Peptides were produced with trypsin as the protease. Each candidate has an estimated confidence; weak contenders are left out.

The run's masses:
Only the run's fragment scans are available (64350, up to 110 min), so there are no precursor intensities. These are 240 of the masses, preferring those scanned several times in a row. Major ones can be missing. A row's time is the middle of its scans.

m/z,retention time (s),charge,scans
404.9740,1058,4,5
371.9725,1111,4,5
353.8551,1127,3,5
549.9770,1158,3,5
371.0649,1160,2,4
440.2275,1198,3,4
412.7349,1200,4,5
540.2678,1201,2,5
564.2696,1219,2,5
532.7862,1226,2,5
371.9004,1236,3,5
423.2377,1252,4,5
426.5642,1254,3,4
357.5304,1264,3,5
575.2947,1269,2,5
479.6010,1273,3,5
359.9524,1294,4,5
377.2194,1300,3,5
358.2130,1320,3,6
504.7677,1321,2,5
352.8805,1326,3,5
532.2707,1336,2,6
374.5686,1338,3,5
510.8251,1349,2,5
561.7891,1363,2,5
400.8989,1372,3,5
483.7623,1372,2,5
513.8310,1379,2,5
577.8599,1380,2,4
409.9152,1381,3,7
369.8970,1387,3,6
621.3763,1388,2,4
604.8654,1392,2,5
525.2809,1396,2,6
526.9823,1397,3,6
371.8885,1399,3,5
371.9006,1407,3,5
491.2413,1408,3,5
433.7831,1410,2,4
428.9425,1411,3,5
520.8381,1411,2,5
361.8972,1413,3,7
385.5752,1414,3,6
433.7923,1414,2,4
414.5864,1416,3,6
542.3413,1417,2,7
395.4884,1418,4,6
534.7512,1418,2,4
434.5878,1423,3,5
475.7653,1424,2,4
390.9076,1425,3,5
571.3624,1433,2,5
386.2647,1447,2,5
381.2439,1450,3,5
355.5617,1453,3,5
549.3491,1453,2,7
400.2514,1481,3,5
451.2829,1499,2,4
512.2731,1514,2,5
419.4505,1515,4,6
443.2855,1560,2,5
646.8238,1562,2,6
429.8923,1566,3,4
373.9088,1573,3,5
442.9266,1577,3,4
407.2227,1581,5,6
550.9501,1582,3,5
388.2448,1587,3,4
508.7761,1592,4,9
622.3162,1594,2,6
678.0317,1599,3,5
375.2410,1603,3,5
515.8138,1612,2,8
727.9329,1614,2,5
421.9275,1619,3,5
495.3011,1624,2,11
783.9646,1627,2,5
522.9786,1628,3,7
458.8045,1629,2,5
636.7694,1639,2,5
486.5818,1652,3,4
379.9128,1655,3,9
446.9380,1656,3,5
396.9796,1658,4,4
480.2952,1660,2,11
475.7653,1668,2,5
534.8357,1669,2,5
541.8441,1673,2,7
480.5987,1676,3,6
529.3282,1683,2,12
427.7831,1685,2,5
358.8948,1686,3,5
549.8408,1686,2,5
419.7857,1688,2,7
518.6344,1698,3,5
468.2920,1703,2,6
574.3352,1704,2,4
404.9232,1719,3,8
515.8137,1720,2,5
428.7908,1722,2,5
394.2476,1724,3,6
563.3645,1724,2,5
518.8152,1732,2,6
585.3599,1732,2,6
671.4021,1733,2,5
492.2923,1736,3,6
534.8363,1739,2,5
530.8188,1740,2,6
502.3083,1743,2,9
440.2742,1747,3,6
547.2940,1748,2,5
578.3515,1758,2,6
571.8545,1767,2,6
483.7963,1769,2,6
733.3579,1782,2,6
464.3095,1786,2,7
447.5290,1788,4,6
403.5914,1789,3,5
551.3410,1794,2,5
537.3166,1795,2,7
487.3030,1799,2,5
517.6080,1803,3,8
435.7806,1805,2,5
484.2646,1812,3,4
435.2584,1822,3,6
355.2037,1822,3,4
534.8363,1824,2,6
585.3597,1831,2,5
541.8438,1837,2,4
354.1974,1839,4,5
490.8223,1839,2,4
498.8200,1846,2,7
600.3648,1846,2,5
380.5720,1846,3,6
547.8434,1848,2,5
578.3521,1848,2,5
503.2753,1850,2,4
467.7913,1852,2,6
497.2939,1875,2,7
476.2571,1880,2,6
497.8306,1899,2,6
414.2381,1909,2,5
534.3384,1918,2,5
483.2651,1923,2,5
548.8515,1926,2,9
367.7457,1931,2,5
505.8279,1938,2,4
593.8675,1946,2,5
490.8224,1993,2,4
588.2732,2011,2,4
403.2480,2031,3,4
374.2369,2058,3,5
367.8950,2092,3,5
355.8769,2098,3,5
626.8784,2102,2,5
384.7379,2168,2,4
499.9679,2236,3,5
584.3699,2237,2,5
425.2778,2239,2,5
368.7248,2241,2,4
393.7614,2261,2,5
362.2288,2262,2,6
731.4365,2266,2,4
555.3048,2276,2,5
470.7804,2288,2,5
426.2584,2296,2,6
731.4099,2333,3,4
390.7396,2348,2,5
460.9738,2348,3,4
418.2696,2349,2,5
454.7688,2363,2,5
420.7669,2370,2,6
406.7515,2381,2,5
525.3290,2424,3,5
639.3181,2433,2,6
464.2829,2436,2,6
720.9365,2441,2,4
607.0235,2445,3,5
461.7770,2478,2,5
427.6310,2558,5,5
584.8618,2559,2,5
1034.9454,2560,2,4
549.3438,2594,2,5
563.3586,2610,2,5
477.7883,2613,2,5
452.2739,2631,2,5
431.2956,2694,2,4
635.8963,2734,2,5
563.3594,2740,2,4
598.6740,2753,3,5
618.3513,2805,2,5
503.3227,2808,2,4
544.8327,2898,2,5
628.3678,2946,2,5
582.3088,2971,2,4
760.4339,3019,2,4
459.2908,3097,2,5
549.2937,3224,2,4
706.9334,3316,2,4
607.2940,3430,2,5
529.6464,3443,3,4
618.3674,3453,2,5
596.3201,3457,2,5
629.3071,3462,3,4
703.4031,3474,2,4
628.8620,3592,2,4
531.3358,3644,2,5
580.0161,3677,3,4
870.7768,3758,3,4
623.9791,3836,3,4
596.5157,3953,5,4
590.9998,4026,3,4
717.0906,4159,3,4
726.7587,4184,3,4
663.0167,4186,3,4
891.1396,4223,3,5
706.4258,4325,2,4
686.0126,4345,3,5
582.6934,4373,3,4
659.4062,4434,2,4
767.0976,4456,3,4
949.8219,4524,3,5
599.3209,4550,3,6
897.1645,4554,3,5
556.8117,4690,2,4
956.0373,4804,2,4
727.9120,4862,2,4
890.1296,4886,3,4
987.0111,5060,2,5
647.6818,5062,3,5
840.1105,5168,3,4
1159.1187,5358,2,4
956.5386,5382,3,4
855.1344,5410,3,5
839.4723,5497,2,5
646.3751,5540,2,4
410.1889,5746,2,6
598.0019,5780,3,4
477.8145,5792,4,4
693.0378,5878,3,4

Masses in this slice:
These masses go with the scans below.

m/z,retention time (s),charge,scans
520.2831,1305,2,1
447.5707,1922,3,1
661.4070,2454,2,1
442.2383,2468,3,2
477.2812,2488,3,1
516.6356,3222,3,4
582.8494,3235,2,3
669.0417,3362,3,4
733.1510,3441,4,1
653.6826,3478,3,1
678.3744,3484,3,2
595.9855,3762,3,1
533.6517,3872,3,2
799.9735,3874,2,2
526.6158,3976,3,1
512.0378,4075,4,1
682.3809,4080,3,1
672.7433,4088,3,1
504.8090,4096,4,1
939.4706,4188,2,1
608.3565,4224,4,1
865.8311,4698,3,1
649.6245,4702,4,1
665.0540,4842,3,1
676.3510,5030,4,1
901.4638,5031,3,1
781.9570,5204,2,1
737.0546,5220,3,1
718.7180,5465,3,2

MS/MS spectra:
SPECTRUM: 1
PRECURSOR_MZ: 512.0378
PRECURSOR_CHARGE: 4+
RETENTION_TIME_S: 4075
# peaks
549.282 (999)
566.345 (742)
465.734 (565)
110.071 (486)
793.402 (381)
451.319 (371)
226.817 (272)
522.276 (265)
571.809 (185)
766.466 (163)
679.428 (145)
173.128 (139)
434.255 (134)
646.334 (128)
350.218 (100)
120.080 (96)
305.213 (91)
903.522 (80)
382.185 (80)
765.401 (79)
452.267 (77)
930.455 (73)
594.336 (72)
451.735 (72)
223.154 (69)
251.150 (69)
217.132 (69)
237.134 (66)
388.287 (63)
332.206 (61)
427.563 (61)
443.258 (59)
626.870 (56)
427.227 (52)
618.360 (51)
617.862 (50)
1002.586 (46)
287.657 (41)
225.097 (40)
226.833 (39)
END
Peak annotations: 110.071 = imm. H | 120.080 = imm. F | 223.154 = int HI-CO | 225.097 = int HS | 237.134 = int VH | 251.150 = int HI | 305.213 = intact tag | 350.218 = int HIV | 382.185 = int PFH | 427.227 = b8³⁺ | 427.563 = b8³⁺ isotope | 434.255 = b1 | 443.258 = y5-H2O²⁺ | 451.319 = y1 | 452.267 = y5²⁺ | 465.734 = b5²⁺ | 522.276 = b6²⁺ | 549.282 = b2 | 566.345 = y2 | 571.809 = b7²⁺ | 594.336 = int PFHIV | 617.862 = y8-H2O²⁺ | 618.360 = y8-NH3²⁺ | 626.870 = y8²⁺ | 646.334 = b3 | 679.428 = y3 | 766.466 = y4 | 793.402 = b4 | 903.522 = y5 | 930.455 = b5 | 1002.586 = y6
Rank 1: (tmtpro)-EDPFHIVHSIDK(tmtpro)
ID confidence: 65%
Alternative assignments: (tmtpro)-EDPFHLVHSIDK(tmtpro) (35%)
The sequence fits with Ile and with Leu.

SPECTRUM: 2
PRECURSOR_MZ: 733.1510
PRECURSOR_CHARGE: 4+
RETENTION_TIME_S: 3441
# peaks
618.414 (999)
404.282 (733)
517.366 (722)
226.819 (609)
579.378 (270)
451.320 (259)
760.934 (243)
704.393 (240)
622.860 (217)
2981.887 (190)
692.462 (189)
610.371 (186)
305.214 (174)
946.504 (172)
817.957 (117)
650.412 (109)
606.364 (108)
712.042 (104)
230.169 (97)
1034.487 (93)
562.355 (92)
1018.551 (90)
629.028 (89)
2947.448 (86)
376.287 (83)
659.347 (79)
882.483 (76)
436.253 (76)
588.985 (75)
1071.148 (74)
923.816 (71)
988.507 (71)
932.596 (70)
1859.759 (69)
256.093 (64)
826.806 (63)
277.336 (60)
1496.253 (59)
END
Peak annotations: 305.214 = intact tag | 451.320 = y1 | 562.355 = y2-NH3 | 579.378 = y2 | 622.860 = b5²⁺ | 692.462 = y3 | 704.393 = b6²⁺ | 760.934 = b7²⁺ | 817.957 = b8²⁺ | 882.483 = b9²⁺ | 946.504 = b10²⁺
Rank 1: (tmtpro)-SQK(tmtpro)EYYLNEQM(ox)QAIQK(tmtpro)
ID confidence: 99%

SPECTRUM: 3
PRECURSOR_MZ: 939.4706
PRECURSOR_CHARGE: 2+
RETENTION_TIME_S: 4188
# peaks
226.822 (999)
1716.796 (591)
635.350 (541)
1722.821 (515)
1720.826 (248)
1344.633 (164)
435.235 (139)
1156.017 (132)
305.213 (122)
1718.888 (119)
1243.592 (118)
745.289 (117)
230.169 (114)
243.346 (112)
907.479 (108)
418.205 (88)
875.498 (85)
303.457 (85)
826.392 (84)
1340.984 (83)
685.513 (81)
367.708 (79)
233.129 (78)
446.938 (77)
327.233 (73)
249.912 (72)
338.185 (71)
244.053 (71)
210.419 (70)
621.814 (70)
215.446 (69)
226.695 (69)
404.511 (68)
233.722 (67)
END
Peak annotations: 305.213 = intact tag | 338.185 = y2 | 418.205 = y3-NH3 | 435.235 = y3 | 635.350 = y5 | 1243.592 = b9 | 1344.633 = y12
Rank 1: (tmtpro)-TQGTTGMFDSLPYR
ID confidence: 90%

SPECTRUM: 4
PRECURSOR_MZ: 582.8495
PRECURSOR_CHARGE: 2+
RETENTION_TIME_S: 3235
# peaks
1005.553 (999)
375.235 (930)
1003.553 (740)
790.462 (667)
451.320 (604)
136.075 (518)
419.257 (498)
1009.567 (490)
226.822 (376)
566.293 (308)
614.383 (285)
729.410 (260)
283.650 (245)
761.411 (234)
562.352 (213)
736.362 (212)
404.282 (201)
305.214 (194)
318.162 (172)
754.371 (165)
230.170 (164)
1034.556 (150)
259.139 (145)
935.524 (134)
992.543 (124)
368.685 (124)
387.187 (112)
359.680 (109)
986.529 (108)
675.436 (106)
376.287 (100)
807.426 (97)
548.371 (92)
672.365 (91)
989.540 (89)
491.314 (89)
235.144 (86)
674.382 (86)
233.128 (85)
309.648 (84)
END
Peak annotations: 259.139 = y2-NH3 | 305.214 = intact tag | 375.235 = y3 | 376.287 = a1 | 387.187 = int SALD | 404.282 = b1 | 491.314 = b2 | 562.352 = b3 | 674.382 = y6 | 675.436 = b4 | 761.411 = y7 | 790.462 = b5
Rank 1: (tmtpro)-VSALDVTR
ID confidence: 99%

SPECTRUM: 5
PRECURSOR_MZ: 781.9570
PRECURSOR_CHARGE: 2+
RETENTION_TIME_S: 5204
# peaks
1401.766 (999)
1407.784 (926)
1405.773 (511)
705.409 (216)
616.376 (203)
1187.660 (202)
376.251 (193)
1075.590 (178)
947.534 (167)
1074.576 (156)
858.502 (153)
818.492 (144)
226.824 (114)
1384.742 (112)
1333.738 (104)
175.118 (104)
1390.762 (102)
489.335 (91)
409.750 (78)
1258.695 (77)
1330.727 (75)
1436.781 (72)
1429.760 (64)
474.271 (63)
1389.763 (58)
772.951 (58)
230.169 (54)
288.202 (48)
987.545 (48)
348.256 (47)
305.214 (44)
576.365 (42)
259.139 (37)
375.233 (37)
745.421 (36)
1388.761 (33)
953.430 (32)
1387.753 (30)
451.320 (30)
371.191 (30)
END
Peak annotations: 175.118 = y1 | 259.139 = y2-NH3 | 305.214 = intact tag | 348.256 = a1 | 371.191 = int LEQ | 375.233 = y3 | 376.251 = b1 | 489.335 = b2 | 576.365 = b3 | 616.376 = y5 | 705.409 = b4 | 745.421 = y6 | 772.951 = prec-H2O²⁺ | 818.492 = b5 | 858.502 = y7 | 947.534 = b6 | 987.545 = y8 | 1074.576 = y9 | 1075.590 = b7 | 1187.660 = y10
Rank 1: (tmtpro)-ALSELEQIVTR
ID confidence: 99%

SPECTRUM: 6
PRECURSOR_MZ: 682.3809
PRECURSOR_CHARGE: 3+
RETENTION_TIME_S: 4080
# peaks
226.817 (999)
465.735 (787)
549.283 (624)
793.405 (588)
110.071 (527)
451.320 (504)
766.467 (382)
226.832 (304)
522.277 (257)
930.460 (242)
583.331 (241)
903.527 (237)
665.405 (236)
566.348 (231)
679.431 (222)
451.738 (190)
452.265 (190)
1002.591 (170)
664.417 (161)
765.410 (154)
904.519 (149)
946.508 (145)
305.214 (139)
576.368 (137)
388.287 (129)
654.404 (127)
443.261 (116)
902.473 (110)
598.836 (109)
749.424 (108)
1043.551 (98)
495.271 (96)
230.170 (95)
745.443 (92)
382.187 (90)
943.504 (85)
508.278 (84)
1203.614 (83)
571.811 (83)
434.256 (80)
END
Peak annotations: 110.071 = imm. H | 305.214 = intact tag | 382.187 = int PFH | 434.256 = b1 | 443.261 = y5-H2O²⁺ | 451.320 = y1 | 452.265 = y5²⁺ | 465.735 = b5²⁺ | 495.271 = int PFHI | 522.277 = b6²⁺ | 549.283 = b2 | 566.348 = y2 | 571.811 = b7²⁺ | 679.431 = y3 | 765.410 = a4 | 766.467 = y4 | 793.405 = b4 | 902.473 = a5 | 903.527 = y5 | 930.460 = b5 | 1002.591 = y6 | 1043.551 = b6
Rank 1: (tmtpro)-EDPFHIVHSIDK(tmtpro)
ID confidence: 65%
Alternative assignments: (tmtpro)-EDPFHLVHSIDK(tmtpro) (35%)
The sequence fits with Ile and with Leu.

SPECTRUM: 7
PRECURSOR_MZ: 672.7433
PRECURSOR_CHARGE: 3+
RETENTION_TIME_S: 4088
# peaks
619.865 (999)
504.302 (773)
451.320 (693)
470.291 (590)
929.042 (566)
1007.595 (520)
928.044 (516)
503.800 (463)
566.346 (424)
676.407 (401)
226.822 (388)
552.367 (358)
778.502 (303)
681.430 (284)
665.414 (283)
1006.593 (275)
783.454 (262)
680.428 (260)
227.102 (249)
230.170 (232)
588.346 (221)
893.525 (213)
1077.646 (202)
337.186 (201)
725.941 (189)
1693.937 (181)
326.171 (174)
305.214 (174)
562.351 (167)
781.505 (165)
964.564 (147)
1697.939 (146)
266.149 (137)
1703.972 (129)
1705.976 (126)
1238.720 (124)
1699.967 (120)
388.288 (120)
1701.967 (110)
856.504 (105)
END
Peak annotations: 305.214 = intact tag | 451.320 = y1 | 470.291 = b3²⁺ | 562.351 = b5²⁺ | 566.346 = y2 | 619.865 = b6²⁺ | 665.414 = y3 | 676.407 = b7²⁺ | 725.941 = b8²⁺ | 778.502 = y4 | 783.454 = b9²⁺ | 893.525 = y5 | 964.564 = y6 | 1077.646 = y7 | 1238.720 = b6
Rank 1: (tmtpro)-SK(tmtpro)DLADLVDK(tmtpro)
ID confidence: 99%

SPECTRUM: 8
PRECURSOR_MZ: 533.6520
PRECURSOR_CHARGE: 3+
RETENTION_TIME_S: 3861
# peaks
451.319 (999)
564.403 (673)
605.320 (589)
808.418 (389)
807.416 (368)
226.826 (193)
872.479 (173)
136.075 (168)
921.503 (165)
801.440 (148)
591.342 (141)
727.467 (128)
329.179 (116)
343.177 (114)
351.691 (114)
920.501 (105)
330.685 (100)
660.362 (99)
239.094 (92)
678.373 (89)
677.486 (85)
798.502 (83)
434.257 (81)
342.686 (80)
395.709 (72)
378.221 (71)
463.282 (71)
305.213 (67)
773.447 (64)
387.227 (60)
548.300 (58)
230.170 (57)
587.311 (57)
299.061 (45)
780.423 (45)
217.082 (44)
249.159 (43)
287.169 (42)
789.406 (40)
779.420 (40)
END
Peak annotations: 136.075 = imm. Y | 305.213 = intact tag | 434.257 = b1 | 451.319 = y1 | 548.300 = b2 | 564.403 = y2 | 587.311 = b3-H2O | 605.320 = b3 | 727.467 = y3 | 773.447 = a5 | 798.502 = y4 | 801.440 = b5 | 872.479 = b6
Rank 1: (tmtpro)-ENGPVAYLK(tmtpro)
ID confidence: 99%
Looks chimeric with: (tmtpro)-GTQSELLIK(tmtpro) (3+), giving 463.282 = b2 | 591.342 = b3 | 677.486 = y3 | 678.373 = b4 | 807.416 = b5 | 920.501 = b6

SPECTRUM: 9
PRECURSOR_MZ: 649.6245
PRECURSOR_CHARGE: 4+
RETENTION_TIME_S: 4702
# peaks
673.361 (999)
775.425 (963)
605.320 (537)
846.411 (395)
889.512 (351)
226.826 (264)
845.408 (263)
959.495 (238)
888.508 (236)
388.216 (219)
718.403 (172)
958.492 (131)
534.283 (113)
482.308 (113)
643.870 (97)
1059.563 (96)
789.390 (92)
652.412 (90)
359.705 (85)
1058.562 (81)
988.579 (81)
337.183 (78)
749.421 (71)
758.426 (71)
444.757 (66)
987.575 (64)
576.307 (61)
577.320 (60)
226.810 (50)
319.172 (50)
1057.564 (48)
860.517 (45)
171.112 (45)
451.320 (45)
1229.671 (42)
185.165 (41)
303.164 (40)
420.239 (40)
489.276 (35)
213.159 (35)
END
Peak annotations: 482.308 = y4 | 643.870 = b8²⁺ | 652.412 = y6 | 749.421 = b11-H2O²⁺ | 758.426 = b11²⁺ | 1059.563 = y20-NH3²⁺
Rank 1: (tmtpro)-RVIEDQLQAGTLSEVAVPLPR
ID confidence: 60%

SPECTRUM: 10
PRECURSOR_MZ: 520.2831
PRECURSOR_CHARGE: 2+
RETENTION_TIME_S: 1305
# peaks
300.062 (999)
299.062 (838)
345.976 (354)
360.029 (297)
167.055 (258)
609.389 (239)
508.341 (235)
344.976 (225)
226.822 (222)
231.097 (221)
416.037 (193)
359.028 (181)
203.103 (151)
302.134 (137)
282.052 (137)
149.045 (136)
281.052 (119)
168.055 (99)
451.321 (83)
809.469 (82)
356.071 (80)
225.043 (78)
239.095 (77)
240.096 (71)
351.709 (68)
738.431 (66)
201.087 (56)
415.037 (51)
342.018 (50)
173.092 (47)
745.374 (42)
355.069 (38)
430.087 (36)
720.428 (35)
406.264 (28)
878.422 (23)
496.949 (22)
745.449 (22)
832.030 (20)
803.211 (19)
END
Peak annotations: -
Rank 1: unidentified

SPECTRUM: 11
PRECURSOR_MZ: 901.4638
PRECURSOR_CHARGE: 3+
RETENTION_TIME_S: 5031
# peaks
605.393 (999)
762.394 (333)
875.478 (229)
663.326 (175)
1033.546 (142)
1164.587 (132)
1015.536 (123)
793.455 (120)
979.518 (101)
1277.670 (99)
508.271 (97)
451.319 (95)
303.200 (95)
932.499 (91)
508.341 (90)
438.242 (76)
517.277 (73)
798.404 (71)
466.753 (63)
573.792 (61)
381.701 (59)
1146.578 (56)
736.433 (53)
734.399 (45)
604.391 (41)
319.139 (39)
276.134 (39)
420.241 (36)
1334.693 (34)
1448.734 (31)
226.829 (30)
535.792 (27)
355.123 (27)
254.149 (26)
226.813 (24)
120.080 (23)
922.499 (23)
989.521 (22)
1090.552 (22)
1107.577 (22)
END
Peak annotations: 120.080 = imm. F | 276.134 = int FQ | 303.200 = y3²⁺ | 319.139 = int GNF | 420.241 = b1 | 451.319 = y1 | 508.341 = y2 | 605.393 = y3 | 663.326 = b3 | 734.399 = a4 | 736.433 = y4 | 762.394 = b4 | 793.455 = y5 | 875.478 = b5 | 922.499 = y6 | 932.499 = b6 | 979.518 = y7 | 1015.536 = b7-H2O | 1033.546 = b7 | 1090.552 = y8-NH3 | 1107.577 = y8 | 1146.578 = b8-H2O | 1164.587 = b8 | 1277.670 = b9 | 1334.693 = b10 | 1448.734 = b11
Rank 1: (tmtpro)-DNEVLGTMIGNFQGEGMPGK(tmtpro)
ID confidence: 99%

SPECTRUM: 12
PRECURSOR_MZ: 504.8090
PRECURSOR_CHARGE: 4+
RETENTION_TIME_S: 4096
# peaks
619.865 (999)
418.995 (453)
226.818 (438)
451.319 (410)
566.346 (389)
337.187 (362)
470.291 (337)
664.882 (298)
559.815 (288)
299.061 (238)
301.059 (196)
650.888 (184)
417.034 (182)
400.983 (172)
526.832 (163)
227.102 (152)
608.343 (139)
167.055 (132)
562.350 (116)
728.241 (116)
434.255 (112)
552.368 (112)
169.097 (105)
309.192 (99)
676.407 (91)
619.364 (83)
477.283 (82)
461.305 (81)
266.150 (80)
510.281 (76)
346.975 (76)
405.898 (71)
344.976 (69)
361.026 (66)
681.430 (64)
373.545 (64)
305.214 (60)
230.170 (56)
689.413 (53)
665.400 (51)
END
The same neutral mass as scan 7, at another charge and at about the same time. Recurring here: scan 7's b3²⁺, b5²⁺, b6²⁺, b7²⁺, y1 and y2.
Peak annotations: 305.214 = intact tag | 451.319 = y1 | 470.291 = b3²⁺ | 526.832 = b4²⁺ | 562.350 = b5²⁺ | 566.346 = y2 | 619.865 = b6²⁺ | 676.407 = b7²⁺
Rank 1: (tmtpro)-SK(tmtpro)DLADLVDK(tmtpro)
ID confidence: 99%

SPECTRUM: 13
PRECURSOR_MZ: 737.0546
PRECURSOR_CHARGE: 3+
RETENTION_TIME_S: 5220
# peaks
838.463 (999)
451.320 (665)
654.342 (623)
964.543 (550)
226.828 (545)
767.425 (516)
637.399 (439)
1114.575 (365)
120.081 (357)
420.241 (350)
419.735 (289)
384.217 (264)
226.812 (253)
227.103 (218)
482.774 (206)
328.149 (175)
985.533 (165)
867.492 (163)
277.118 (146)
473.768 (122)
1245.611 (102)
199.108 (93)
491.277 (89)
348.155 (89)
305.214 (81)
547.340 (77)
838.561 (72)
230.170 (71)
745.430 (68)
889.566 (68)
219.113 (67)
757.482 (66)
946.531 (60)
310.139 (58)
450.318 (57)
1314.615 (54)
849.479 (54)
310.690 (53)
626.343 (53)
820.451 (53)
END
Peak annotations: 120.081 = imm. F | 199.108 = int PE-CO | 219.113 = int AF | 227.103 = int PE | 277.118 = int FE | 305.214 = intact tag | 310.139 = int PET-H2O | 310.690 = y2-NH3²⁺ | 328.149 = int PET | 348.155 = int AFE | 420.241 = b1 | 451.320 = y1 | 473.768 = y5-H2O²⁺ | 482.774 = y5²⁺ | 491.277 = b2 | 626.343 = a3 | 637.399 = y2 | 654.342 = b3 | 767.425 = b4 | 820.451 = b5-H2O | 838.463 = b5 | 849.479 = y4-H2O | 867.492 = y4 | 946.531 = y5-H2O | 964.543 = y5 | 985.533 = b6 | 1114.575 = b7 | 1245.611 = b8
Rank 1: (tmtpro)-N(deam)AYIAFEMPETWK(tmtpro)
ID confidence: 99%

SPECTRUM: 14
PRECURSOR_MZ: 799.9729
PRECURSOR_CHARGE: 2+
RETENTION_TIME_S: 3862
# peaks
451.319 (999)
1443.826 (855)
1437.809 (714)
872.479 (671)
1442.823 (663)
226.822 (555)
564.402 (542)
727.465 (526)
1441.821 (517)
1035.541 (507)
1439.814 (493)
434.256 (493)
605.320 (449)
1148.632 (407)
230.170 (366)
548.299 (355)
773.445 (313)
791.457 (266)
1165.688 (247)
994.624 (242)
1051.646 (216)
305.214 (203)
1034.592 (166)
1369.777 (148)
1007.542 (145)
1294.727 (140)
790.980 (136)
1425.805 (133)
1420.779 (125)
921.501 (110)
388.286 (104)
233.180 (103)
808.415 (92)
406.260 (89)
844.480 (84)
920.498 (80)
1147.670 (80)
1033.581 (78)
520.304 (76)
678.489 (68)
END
The same neutral mass as scan 8, at another charge and at about the same time. The peaks in common include that scan's b1, b2, b3, b6, y1, y2 and y3.
Peak annotations: 305.214 = intact tag | 406.260 = a1 | 434.256 = b1 | 451.319 = y1 | 520.304 = a2 | 548.299 = b2 | 564.402 = y2 | 605.320 = b3 | 727.465 = y3 | 791.457 = prec-NH3²⁺ | 844.480 = a6 | 872.479 = b6 | 994.624 = y6 | 1007.542 = a7 | 1035.541 = b7 | 1051.646 = y7 | 1148.632 = b8 | 1165.688 = y8
Rank 1: (tmtpro)-ENGPVAYLK(tmtpro)
ID confidence: 99%

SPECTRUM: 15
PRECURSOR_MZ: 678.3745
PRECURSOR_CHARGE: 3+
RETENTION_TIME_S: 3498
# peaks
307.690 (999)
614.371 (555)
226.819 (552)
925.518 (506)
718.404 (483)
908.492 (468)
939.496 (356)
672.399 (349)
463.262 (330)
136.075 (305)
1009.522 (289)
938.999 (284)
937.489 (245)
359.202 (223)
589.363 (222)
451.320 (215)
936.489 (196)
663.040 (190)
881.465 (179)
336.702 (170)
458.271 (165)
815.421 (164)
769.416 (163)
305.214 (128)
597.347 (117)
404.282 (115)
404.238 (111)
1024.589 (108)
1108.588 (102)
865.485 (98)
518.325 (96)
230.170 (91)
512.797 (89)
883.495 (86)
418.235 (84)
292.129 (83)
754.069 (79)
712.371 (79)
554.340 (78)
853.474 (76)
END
Peak annotations: 136.075 = imm. Y | 292.129 = int YQ | 305.214 = intact tag | 307.690 = y5²⁺ | 359.202 = y3 | 404.282 = b1 | 463.262 = y8²⁺ | 512.797 = y9²⁺ | 518.325 = b3 | 589.363 = b4 | 597.347 = y5-NH3 | 614.371 = y5 | 712.371 = y6-NH3 | 718.404 = b5 | 815.421 = y15²⁺ | 853.474 = a6 | 881.465 = b6 | 908.492 = y8-NH3 | 925.518 = y8 | 1009.522 = b7 | 1024.589 = y9 | 1108.588 = b8
Rank 1: (tmtpro)-VGGAT(fo)YQVPVDVRPSR
ID confidence: 90%

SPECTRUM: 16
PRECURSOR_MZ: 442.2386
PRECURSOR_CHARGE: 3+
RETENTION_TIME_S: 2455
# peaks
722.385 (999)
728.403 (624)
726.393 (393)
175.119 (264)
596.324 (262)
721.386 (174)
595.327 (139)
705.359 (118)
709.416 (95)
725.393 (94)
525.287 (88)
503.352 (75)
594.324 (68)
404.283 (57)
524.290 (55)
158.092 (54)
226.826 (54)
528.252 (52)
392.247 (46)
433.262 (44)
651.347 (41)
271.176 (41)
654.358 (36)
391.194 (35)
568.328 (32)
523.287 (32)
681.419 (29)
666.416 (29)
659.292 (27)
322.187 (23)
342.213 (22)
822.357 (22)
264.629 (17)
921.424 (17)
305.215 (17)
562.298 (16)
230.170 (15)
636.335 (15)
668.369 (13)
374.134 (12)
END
Peak annotations: 158.092 = y1-NH3 | 175.119 = y1 | 264.629 = y4²⁺ | 305.215 = intact tag | 391.194 = y3 | 404.283 = b1 | 503.352 = b2 | 528.252 = y4 | 659.292 = y5 | 666.416 = b3 | 822.357 = y6 | 921.424 = y7
Rank 1: (tmtpro)-VVYMHSER
ID confidence: 99%

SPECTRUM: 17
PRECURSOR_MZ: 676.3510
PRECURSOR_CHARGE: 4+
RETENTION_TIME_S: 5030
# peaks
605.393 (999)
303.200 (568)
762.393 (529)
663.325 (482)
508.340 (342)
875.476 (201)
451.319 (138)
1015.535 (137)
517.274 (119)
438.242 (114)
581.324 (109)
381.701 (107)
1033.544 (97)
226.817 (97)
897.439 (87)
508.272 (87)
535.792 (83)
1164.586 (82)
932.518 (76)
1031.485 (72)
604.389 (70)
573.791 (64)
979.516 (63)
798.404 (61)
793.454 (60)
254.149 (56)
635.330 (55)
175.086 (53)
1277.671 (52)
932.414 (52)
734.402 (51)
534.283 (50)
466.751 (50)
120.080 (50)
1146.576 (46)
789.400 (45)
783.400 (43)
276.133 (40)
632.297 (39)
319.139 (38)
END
Same neutral mass as scan 11, at another charge and at about the same time. The peaks in common include that scan's b8, b9, y1, y2, y3, y3²⁺, y5 and y7.
Peak annotations: 120.080 = imm. F | 276.133 = int FQ | 303.200 = y3²⁺ | 319.139 = int GNF | 451.319 = y1 | 508.340 = y2 | 534.283 = b2 | 605.393 = y3 | 635.330 = a3 | 663.325 = b3 | 734.402 = a4 | 762.393 = b4 | 793.454 = y5 | 875.476 = b5 | 979.516 = y7 | 1015.535 = b7-H2O | 1033.544 = b7 | 1146.576 = b8-H2O | 1164.586 = b8 | 1277.671 = b9
Rank 1: (tmtpro)-DNEVLGTMIGNFQGEGMPGK(tmtpro)
ID confidence: 99%

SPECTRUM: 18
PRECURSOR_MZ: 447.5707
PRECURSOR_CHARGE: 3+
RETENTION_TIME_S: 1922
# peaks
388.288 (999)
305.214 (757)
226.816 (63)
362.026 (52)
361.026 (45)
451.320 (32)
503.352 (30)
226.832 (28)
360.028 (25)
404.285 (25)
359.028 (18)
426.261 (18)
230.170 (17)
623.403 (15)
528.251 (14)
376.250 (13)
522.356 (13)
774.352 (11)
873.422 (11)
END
Compared with scan 16, this peptide measures about 16.00 Da heavier. Shared peaks include that scan's b1, b2 and y4.
Peak annotations: 305.214 = intact tag | 404.285 = b1 | 503.352 = b2 | 528.251 = y4 | 774.352 = y6-CH4SO | 873.422 = y7-CH4SO
Rank 1: (tmtpro)-VVYM(ox)HSER
ID confidence: 90%

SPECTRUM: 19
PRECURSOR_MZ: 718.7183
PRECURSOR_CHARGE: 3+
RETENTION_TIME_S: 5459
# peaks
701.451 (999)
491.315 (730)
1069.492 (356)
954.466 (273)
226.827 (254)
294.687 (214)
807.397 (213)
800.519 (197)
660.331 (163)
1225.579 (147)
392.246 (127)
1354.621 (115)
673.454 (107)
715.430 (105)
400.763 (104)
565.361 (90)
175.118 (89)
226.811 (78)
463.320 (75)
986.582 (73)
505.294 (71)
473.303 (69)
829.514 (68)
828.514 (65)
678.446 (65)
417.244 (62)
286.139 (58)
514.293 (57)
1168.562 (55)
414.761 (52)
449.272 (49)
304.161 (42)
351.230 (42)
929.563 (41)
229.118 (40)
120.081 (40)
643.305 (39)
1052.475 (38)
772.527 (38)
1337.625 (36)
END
Peak annotations: 120.081 = imm. F | 175.118 = y1 | 229.118 = int VE | 286.139 = int VEG | 304.161 = y2 | 392.246 = b1 | 417.244 = y3 | 463.320 = a2 | 473.303 = b2-H2O | 491.315 = b2 | 643.305 = y5-NH3 | 660.331 = y5 | 673.454 = a4 | 701.451 = b4 | 772.527 = a5 | 800.519 = b5 | 807.397 = y6 | 929.563 = b6 | 954.466 = y7 | 986.582 = b7 | 1052.475 = y8-NH3 | 1069.492 = y8 | 1168.562 = y9 | 1225.579 = y10 | 1354.621 = y11
Rank 1: (tmtpro)-SVPLVEGVDFFNELER
ID confidence: 99%

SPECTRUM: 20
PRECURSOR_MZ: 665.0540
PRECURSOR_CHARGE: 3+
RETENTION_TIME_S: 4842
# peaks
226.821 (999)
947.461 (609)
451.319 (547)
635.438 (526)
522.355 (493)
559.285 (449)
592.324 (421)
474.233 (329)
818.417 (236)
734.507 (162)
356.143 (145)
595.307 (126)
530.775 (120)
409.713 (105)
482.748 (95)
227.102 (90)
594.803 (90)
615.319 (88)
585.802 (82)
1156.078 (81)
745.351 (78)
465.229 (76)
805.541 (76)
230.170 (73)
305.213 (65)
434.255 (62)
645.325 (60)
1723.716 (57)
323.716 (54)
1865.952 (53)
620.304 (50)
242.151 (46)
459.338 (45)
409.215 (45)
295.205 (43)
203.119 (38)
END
Peak annotations: 227.102 = int PE | 242.151 = int IGA | 305.213 = intact tag | 356.143 = int PEE | 434.255 = b1 | 451.319 = y1 | 522.355 = y2 | 592.324 = b3 | 635.438 = y3 | 734.507 = y4 | 805.541 = y5 | 818.417 = b5 | 947.461 = b6
Rank 1: (tmtpro)-T(fo)ASPEEIGAAVLAK(tmtpro)
ID confidence: 80%
Alternative assignments: (tmtpro)-TAS(fo)PEEIGAAVLAK(tmtpro) (10%)
The fragments leave the site open.

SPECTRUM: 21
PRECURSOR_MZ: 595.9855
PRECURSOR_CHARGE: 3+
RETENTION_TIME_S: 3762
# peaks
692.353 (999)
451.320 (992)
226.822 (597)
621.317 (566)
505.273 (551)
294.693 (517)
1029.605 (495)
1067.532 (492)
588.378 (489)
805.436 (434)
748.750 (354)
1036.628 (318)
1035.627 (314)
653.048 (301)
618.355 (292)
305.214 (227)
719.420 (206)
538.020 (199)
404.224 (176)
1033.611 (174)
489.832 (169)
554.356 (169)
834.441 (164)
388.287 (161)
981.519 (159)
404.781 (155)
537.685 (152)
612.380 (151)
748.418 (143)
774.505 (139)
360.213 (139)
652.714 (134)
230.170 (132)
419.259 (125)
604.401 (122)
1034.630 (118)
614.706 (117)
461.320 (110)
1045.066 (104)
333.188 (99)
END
Peak annotations: 294.693 = y2²⁺ | 305.214 = intact tag | 360.213 = y3²⁺ | 419.259 = b1 | 451.320 = y1 | 588.378 = y2 | 621.317 = b3 | 692.353 = b4 | 719.420 = y3 | 805.436 = b5 | 834.441 = y4 | 981.519 = y5 | 1067.532 = b7
Rank 1: (tmtpro)-NSDALFDMHK(tmtpro)
ID confidence: 99%

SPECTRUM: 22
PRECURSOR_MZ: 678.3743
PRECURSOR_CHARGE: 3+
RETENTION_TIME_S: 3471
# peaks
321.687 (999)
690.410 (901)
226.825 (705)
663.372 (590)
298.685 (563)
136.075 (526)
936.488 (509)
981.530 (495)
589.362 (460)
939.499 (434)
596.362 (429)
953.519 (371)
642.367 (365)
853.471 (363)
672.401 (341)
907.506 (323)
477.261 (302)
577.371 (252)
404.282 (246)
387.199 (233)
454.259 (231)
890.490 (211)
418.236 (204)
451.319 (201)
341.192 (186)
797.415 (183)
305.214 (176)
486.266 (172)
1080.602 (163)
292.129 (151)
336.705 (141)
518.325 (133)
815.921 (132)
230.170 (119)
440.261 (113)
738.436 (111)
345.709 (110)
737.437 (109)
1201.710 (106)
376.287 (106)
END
Same precursor as scan 15 and at about the same time. A modification may sit on another residue here, which would move the fragments between the two sites. Shared peaks include that scan's b1, b3 and b4.
Peak annotations: 136.075 = imm. Y | 292.129 = int YQ | 305.214 = intact tag | 321.687 = y5²⁺ | 376.287 = a1 | 387.199 = y3 | 404.282 = b1 | 477.261 = y8²⁺ | 518.325 = b3 | 589.362 = b4 | 642.367 = y5 | 672.401 = b5-H2O | 690.410 = b5 | 853.471 = b6 | 936.488 = y8-NH3 | 953.519 = y8 | 981.530 = b7 | 1080.602 = b8
Rank 1: (tmtpro)-VGGATYQVPVDVRPS(fo)R
ID confidence: 85%

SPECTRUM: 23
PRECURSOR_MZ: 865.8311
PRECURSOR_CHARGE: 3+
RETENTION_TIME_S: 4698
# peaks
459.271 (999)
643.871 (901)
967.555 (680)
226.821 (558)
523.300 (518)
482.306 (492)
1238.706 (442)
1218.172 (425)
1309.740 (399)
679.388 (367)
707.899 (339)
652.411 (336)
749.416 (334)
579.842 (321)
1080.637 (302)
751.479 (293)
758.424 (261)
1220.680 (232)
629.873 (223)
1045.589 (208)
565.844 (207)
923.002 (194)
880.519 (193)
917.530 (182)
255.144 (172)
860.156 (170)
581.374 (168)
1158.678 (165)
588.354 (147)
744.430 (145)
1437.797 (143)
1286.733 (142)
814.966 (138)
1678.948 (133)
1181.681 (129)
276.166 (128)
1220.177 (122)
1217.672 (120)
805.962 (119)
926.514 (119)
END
Peak annotations: 255.144 = y2-NH3 | 459.271 = b5²⁺ | 482.306 = y4 | 523.300 = b6²⁺ | 579.842 = b7²⁺ | 581.374 = y5 | 643.871 = b8²⁺ | 652.411 = y6 | 679.388 = b9²⁺ | 707.899 = b10²⁺ | 749.416 = b11-H2O²⁺ | 751.479 = y7 | 758.424 = b11²⁺ | 805.962 = b12-H2O²⁺ | 814.966 = b12²⁺ | 860.156 = prec-NH3³⁺ | 880.519 = y8 | 917.530 = b5 | 923.002 = b14²⁺ | 967.555 = y9 | 1045.589 = b6 | 1080.637 = y10 | 1158.678 = b7 | 1181.681 = y11 | 1238.706 = y12 | 1286.733 = b8 | 1309.740 = y13 | 1437.797 = y14 | 1678.948 = y16
Rank 1: (tmtpro)-RVIEDQLQAGTLSEVAVPLPR
ID confidence: 99%

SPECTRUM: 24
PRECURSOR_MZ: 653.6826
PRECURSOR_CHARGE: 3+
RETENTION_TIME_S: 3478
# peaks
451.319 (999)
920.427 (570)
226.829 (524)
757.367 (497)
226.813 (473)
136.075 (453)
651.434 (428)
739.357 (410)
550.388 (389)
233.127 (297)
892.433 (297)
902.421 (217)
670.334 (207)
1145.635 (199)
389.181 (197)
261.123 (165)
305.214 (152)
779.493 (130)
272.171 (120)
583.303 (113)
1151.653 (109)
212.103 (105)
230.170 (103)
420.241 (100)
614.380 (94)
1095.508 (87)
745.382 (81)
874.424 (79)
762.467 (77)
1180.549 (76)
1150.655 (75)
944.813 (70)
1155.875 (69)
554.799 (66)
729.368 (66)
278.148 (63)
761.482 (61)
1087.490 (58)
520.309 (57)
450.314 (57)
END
Peak annotations: 136.075 = imm. Y | 233.127 = int YP-CO | 261.123 = int YP | 305.214 = intact tag | 389.181 = int PYQ | 420.241 = b1 | 451.319 = y1 | 520.309 = y6²⁺ | 550.388 = y2 | 583.303 = b2 | 651.434 = y3 | 670.334 = b3 | 729.368 = a4 | 739.357 = b4-H2O | 757.367 = b4 | 761.482 = y4-H2O | 762.467 = y4-NH3 | 779.493 = y4 | 892.433 = a5 | 902.421 = b5-H2O | 920.427 = b5 | 1180.549 = b7
Rank 1: (tmtpro)-DYSSYPYQTVK(tmtpro)
ID confidence: 99%

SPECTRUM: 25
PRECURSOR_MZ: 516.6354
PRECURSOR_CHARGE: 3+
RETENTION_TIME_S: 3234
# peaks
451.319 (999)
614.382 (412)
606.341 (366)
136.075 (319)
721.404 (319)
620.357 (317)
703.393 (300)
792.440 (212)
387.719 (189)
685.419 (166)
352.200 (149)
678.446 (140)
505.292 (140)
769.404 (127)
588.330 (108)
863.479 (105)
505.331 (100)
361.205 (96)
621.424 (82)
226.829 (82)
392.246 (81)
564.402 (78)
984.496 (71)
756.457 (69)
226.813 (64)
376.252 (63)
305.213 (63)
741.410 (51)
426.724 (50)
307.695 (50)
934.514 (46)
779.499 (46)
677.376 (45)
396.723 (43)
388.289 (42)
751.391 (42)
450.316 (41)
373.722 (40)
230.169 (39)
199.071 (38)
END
Peak annotations: 136.075 = imm. Y | 305.213 = intact tag | 307.695 = y2²⁺ | 392.246 = b1 | 451.319 = y1 | 505.331 = b2 | 614.382 = y2 | 620.357 = b3 | 685.419 = y3 | 703.393 = b4-H2O | 721.404 = b4 | 756.457 = y4 | 792.440 = b5 | 863.479 = b6 | 934.514 = b7
Rank 1: (tmtpro)-SIDTAAAYK(tmtpro)
ID confidence: 99%
Looks chimeric with: (tmtpro)-AETYTGGLK(tmtpro) (3+), giving 505.292 = b2 | 564.402 = y2 | 606.341 = b3 | 621.424 = y3 | 678.446 = y4 | 769.404 = b4 | 779.499 = y5 | 984.496 = b7

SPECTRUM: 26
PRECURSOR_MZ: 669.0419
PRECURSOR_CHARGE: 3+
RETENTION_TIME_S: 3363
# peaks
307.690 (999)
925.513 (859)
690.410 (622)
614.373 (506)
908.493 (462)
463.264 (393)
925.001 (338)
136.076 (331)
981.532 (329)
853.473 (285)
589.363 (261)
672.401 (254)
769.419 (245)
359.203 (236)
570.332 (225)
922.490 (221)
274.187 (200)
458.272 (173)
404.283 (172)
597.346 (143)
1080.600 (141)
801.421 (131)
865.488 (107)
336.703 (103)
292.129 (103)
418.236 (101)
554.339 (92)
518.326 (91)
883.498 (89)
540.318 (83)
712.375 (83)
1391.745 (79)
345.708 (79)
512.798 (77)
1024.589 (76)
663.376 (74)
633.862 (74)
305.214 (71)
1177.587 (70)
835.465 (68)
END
Relative to scan 22, this peptide measures about 28.00 Da lighter. Shared peaks include scan 22's b1, b3, b4, b5, b6, b7 and b8. Shifted by that mass, divided by the ion's charge: that scan's y3 to 359.203, y5 to 614.373, y5²⁺ to 307.690, y8 to 925.513, y8²⁺ to 463.264.
Peak annotations: 136.076 = imm. Y | 292.129 = int YQ | 305.214 = intact tag | 307.690 = y5²⁺ | 359.203 = y3 | 404.283 = b1 | 463.264 = y8²⁺ | 512.798 = y9²⁺ | 518.326 = b3 | 589.363 = b4 | 597.346 = y5-NH3 | 614.373 = y5 | 672.401 = b5-H2O | 690.410 = b5 | 712.375 = y6-NH3 | 801.421 = y15²⁺ | 835.465 = b6-H2O | 853.473 = b6 | 908.493 = y8-NH3 | 925.513 = y8 | 981.532 = b7 | 1024.589 = y9 | 1080.600 = b8 | 1391.745 = b11
Rank 1: (tmtpro)-VGGATYQVPVDVRPSR
ID confidence: 99%

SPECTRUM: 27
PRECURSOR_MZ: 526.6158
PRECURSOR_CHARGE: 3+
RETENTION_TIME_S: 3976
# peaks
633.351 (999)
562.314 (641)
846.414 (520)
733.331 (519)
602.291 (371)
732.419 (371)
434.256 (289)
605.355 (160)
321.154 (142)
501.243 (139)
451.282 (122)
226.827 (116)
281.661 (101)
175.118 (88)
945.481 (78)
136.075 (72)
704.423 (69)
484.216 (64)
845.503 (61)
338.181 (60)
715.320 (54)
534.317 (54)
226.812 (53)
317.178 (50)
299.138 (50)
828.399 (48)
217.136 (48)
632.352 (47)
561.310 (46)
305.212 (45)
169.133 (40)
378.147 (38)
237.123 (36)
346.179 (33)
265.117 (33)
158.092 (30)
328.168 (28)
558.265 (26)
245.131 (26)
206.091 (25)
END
Peak annotations: 136.075 = imm. Y | 158.092 = y1-NH3 | 175.118 = y1 | 217.136 = int LM-CO | 237.123 = int TY-CO | 245.131 = int LM | 265.117 = int TY | 305.212 = intact tag | 321.154 = y2-NH3 | 328.168 = int LMT-H2O | 338.181 = y2 | 346.179 = int LMT | 434.256 = b1 | 484.216 = y3-NH3 | 501.243 = y3 | 534.317 = a2 | 562.314 = b2 | 602.291 = y4 | 605.355 = a3 | 633.351 = b3 | 704.423 = a4 | 715.320 = y5-H2O | 732.419 = b4 | 733.331 = y5 | 828.399 = y6-H2O | 845.503 = b5 | 846.414 = y6 | 945.481 = y7
Rank 1: (tmtpro)-EQAVLMTYYR
ID confidence: 99%

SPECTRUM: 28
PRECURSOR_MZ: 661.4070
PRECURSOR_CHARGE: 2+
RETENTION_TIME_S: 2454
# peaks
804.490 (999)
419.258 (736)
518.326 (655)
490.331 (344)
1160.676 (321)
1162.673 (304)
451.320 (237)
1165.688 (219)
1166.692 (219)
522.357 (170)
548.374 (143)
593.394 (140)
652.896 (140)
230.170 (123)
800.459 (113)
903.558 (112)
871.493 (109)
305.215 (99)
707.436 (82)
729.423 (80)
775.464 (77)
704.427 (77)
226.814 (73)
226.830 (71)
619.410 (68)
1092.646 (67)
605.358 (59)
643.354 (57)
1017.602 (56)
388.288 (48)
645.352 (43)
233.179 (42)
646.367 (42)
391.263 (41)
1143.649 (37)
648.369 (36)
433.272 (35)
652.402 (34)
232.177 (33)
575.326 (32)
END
Peak annotations: 305.215 = intact tag | 391.263 = a1 | 419.258 = b1 | 451.320 = y1 | 490.331 = a2 | 518.326 = b2 | 522.357 = y2 | 593.394 = y3 | 652.402 = prec-H2O²⁺ | 652.896 = prec-NH3²⁺ | 707.436 = y4 | 729.423 = b4 | 800.459 = b5 | 804.490 = y5 | 871.493 = b6 | 903.558 = y6
Rank 1: (tmtpro)-NVPNAAK(tmtpro)
ID confidence: 99%
Looks chimeric with: (tmtpro)-QTAVAPK(tmtpro) (2+), giving 548.374 = y2 | 605.358 = b3 | 619.410 = y3 | 704.427 = b4 | 775.464 = b5

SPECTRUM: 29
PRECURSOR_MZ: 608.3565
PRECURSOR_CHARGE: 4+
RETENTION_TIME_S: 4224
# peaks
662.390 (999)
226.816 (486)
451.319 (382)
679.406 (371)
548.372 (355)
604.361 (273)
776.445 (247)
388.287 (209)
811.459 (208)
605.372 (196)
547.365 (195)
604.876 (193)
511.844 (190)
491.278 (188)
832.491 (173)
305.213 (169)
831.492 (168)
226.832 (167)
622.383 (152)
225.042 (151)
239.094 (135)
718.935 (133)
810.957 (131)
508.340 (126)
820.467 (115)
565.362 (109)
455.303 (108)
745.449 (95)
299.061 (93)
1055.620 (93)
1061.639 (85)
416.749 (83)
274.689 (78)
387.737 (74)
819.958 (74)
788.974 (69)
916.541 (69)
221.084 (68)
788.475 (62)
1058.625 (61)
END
Peak annotations: 305.213 = intact tag | 451.319 = y1 | 455.303 = b3²⁺ | 511.844 = b4²⁺ | 547.365 = b5²⁺ | 565.362 = y2 | 604.876 = b6²⁺ | 622.383 = y3 | 662.390 = b7²⁺ | 679.406 = y4 | 718.935 = b8²⁺ | 776.445 = b9²⁺ | 810.957 = b10-H2O²⁺ | 811.459 = b10-H2O²⁺ isotope | 819.958 = b10²⁺ | 820.467 = b10²⁺ isotope
Rank 1: (tmtpro)-K(tmtpro)ATLADDIDSLGGNK(tmtpro)
ID confidence: 99%

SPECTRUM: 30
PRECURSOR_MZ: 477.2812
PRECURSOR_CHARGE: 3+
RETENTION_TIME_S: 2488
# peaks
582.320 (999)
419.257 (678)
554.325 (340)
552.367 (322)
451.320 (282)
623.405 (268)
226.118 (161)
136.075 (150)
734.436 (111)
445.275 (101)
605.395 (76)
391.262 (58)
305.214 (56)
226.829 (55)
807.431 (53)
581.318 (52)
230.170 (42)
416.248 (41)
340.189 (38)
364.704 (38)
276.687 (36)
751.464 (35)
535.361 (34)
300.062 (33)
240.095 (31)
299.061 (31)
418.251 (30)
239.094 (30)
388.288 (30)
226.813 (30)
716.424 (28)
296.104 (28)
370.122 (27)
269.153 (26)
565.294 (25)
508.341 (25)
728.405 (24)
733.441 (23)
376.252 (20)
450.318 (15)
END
Peak annotations: 136.075 = imm. Y | 226.118 = int PQ | 276.687 = y2²⁺ | 305.214 = intact tag | 391.262 = a1 | 416.248 = y5-NH3²⁺ | 419.257 = b1 | 451.320 = y1 | 552.367 = y2 | 554.325 = a2 | 565.294 = b2-NH3 | 582.320 = b2 | 605.395 = y3-H2O | 623.405 = y3 | 734.436 = y4-NH3 | 751.464 = y4 | 807.431 = b4
Rank 1: (tmtpro)-NYPQATK(tmtpro)
ID confidence: 99%

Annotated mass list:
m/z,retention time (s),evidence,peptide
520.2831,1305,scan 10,not assigned
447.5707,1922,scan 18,(tmtpro)-VVYM(ox)HSER
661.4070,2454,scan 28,(tmtpro)-NVPNAAK(tmtpro)
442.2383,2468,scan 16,(tmtpro)-VVYMHSER
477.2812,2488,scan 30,(tmtpro)-NYPQATK(tmtpro)
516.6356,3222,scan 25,(tmtpro)-SIDTAAAYK(tmtpro)
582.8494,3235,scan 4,(tmtpro)-VSALDVTR
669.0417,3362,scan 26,(tmtpro)-VGGATYQVPVDVRPSR
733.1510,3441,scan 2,(tmtpro)-SQK(tmtpro)EYYLNEQM(ox)QAIQK(tmtpro)
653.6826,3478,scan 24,(tmtpro)-DYSSYPYQTVK(tmtpro)
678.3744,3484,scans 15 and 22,(tmtpro)-VGGAT(fo)YQVPVDVRPSR
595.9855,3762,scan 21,(tmtpro)-NSDALFDMHK(tmtpro)
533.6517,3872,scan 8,(tmtpro)-ENGPVAYLK(tmtpro)
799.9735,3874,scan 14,(tmtpro)-ENGPVAYLK(tmtpro)
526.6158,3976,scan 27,(tmtpro)-EQAVLMTYYR
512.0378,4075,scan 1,(tmtpro)-EDPFHIVHSIDK(tmtpro) (I or L uncertain)
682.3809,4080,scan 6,(tmtpro)-EDPFHIVHSIDK(tmtpro) (I or L uncertain)
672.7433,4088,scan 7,(tmtpro)-SK(tmtpro)DLADLVDK(tmtpro)
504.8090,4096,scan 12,(tmtpro)-SK(tmtpro)DLADLVDK(tmtpro)
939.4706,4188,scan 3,(tmtpro)-TQGTTGMFDSLPYR
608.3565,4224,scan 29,(tmtpro)-K(tmtpro)ATLADDIDSLGGNK(tmtpro)
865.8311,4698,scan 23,(tmtpro)-RVIEDQLQAGTLSEVAVPLPR
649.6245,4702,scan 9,(tmtpro)-RVIEDQLQAGTLSEVAVPLPR (uncertain)
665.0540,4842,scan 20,(tmtpro)-T(fo)ASPEEIGAAVLAK(tmtpro) (site uncertain)
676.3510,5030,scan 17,(tmtpro)-DNEVLGTMIGNFQGEGMPGK(tmtpro)
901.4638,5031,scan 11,(tmtpro)-DNEVLGTMIGNFQGEGMPGK(tmtpro)
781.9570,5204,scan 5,(tmtpro)-ALSELEQIVTR
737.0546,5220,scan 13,(tmtpro)-N(deam)AYIAFEMPETWK(tmtpro)
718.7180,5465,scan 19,(tmtpro)-SVPLVEGVDFFNELER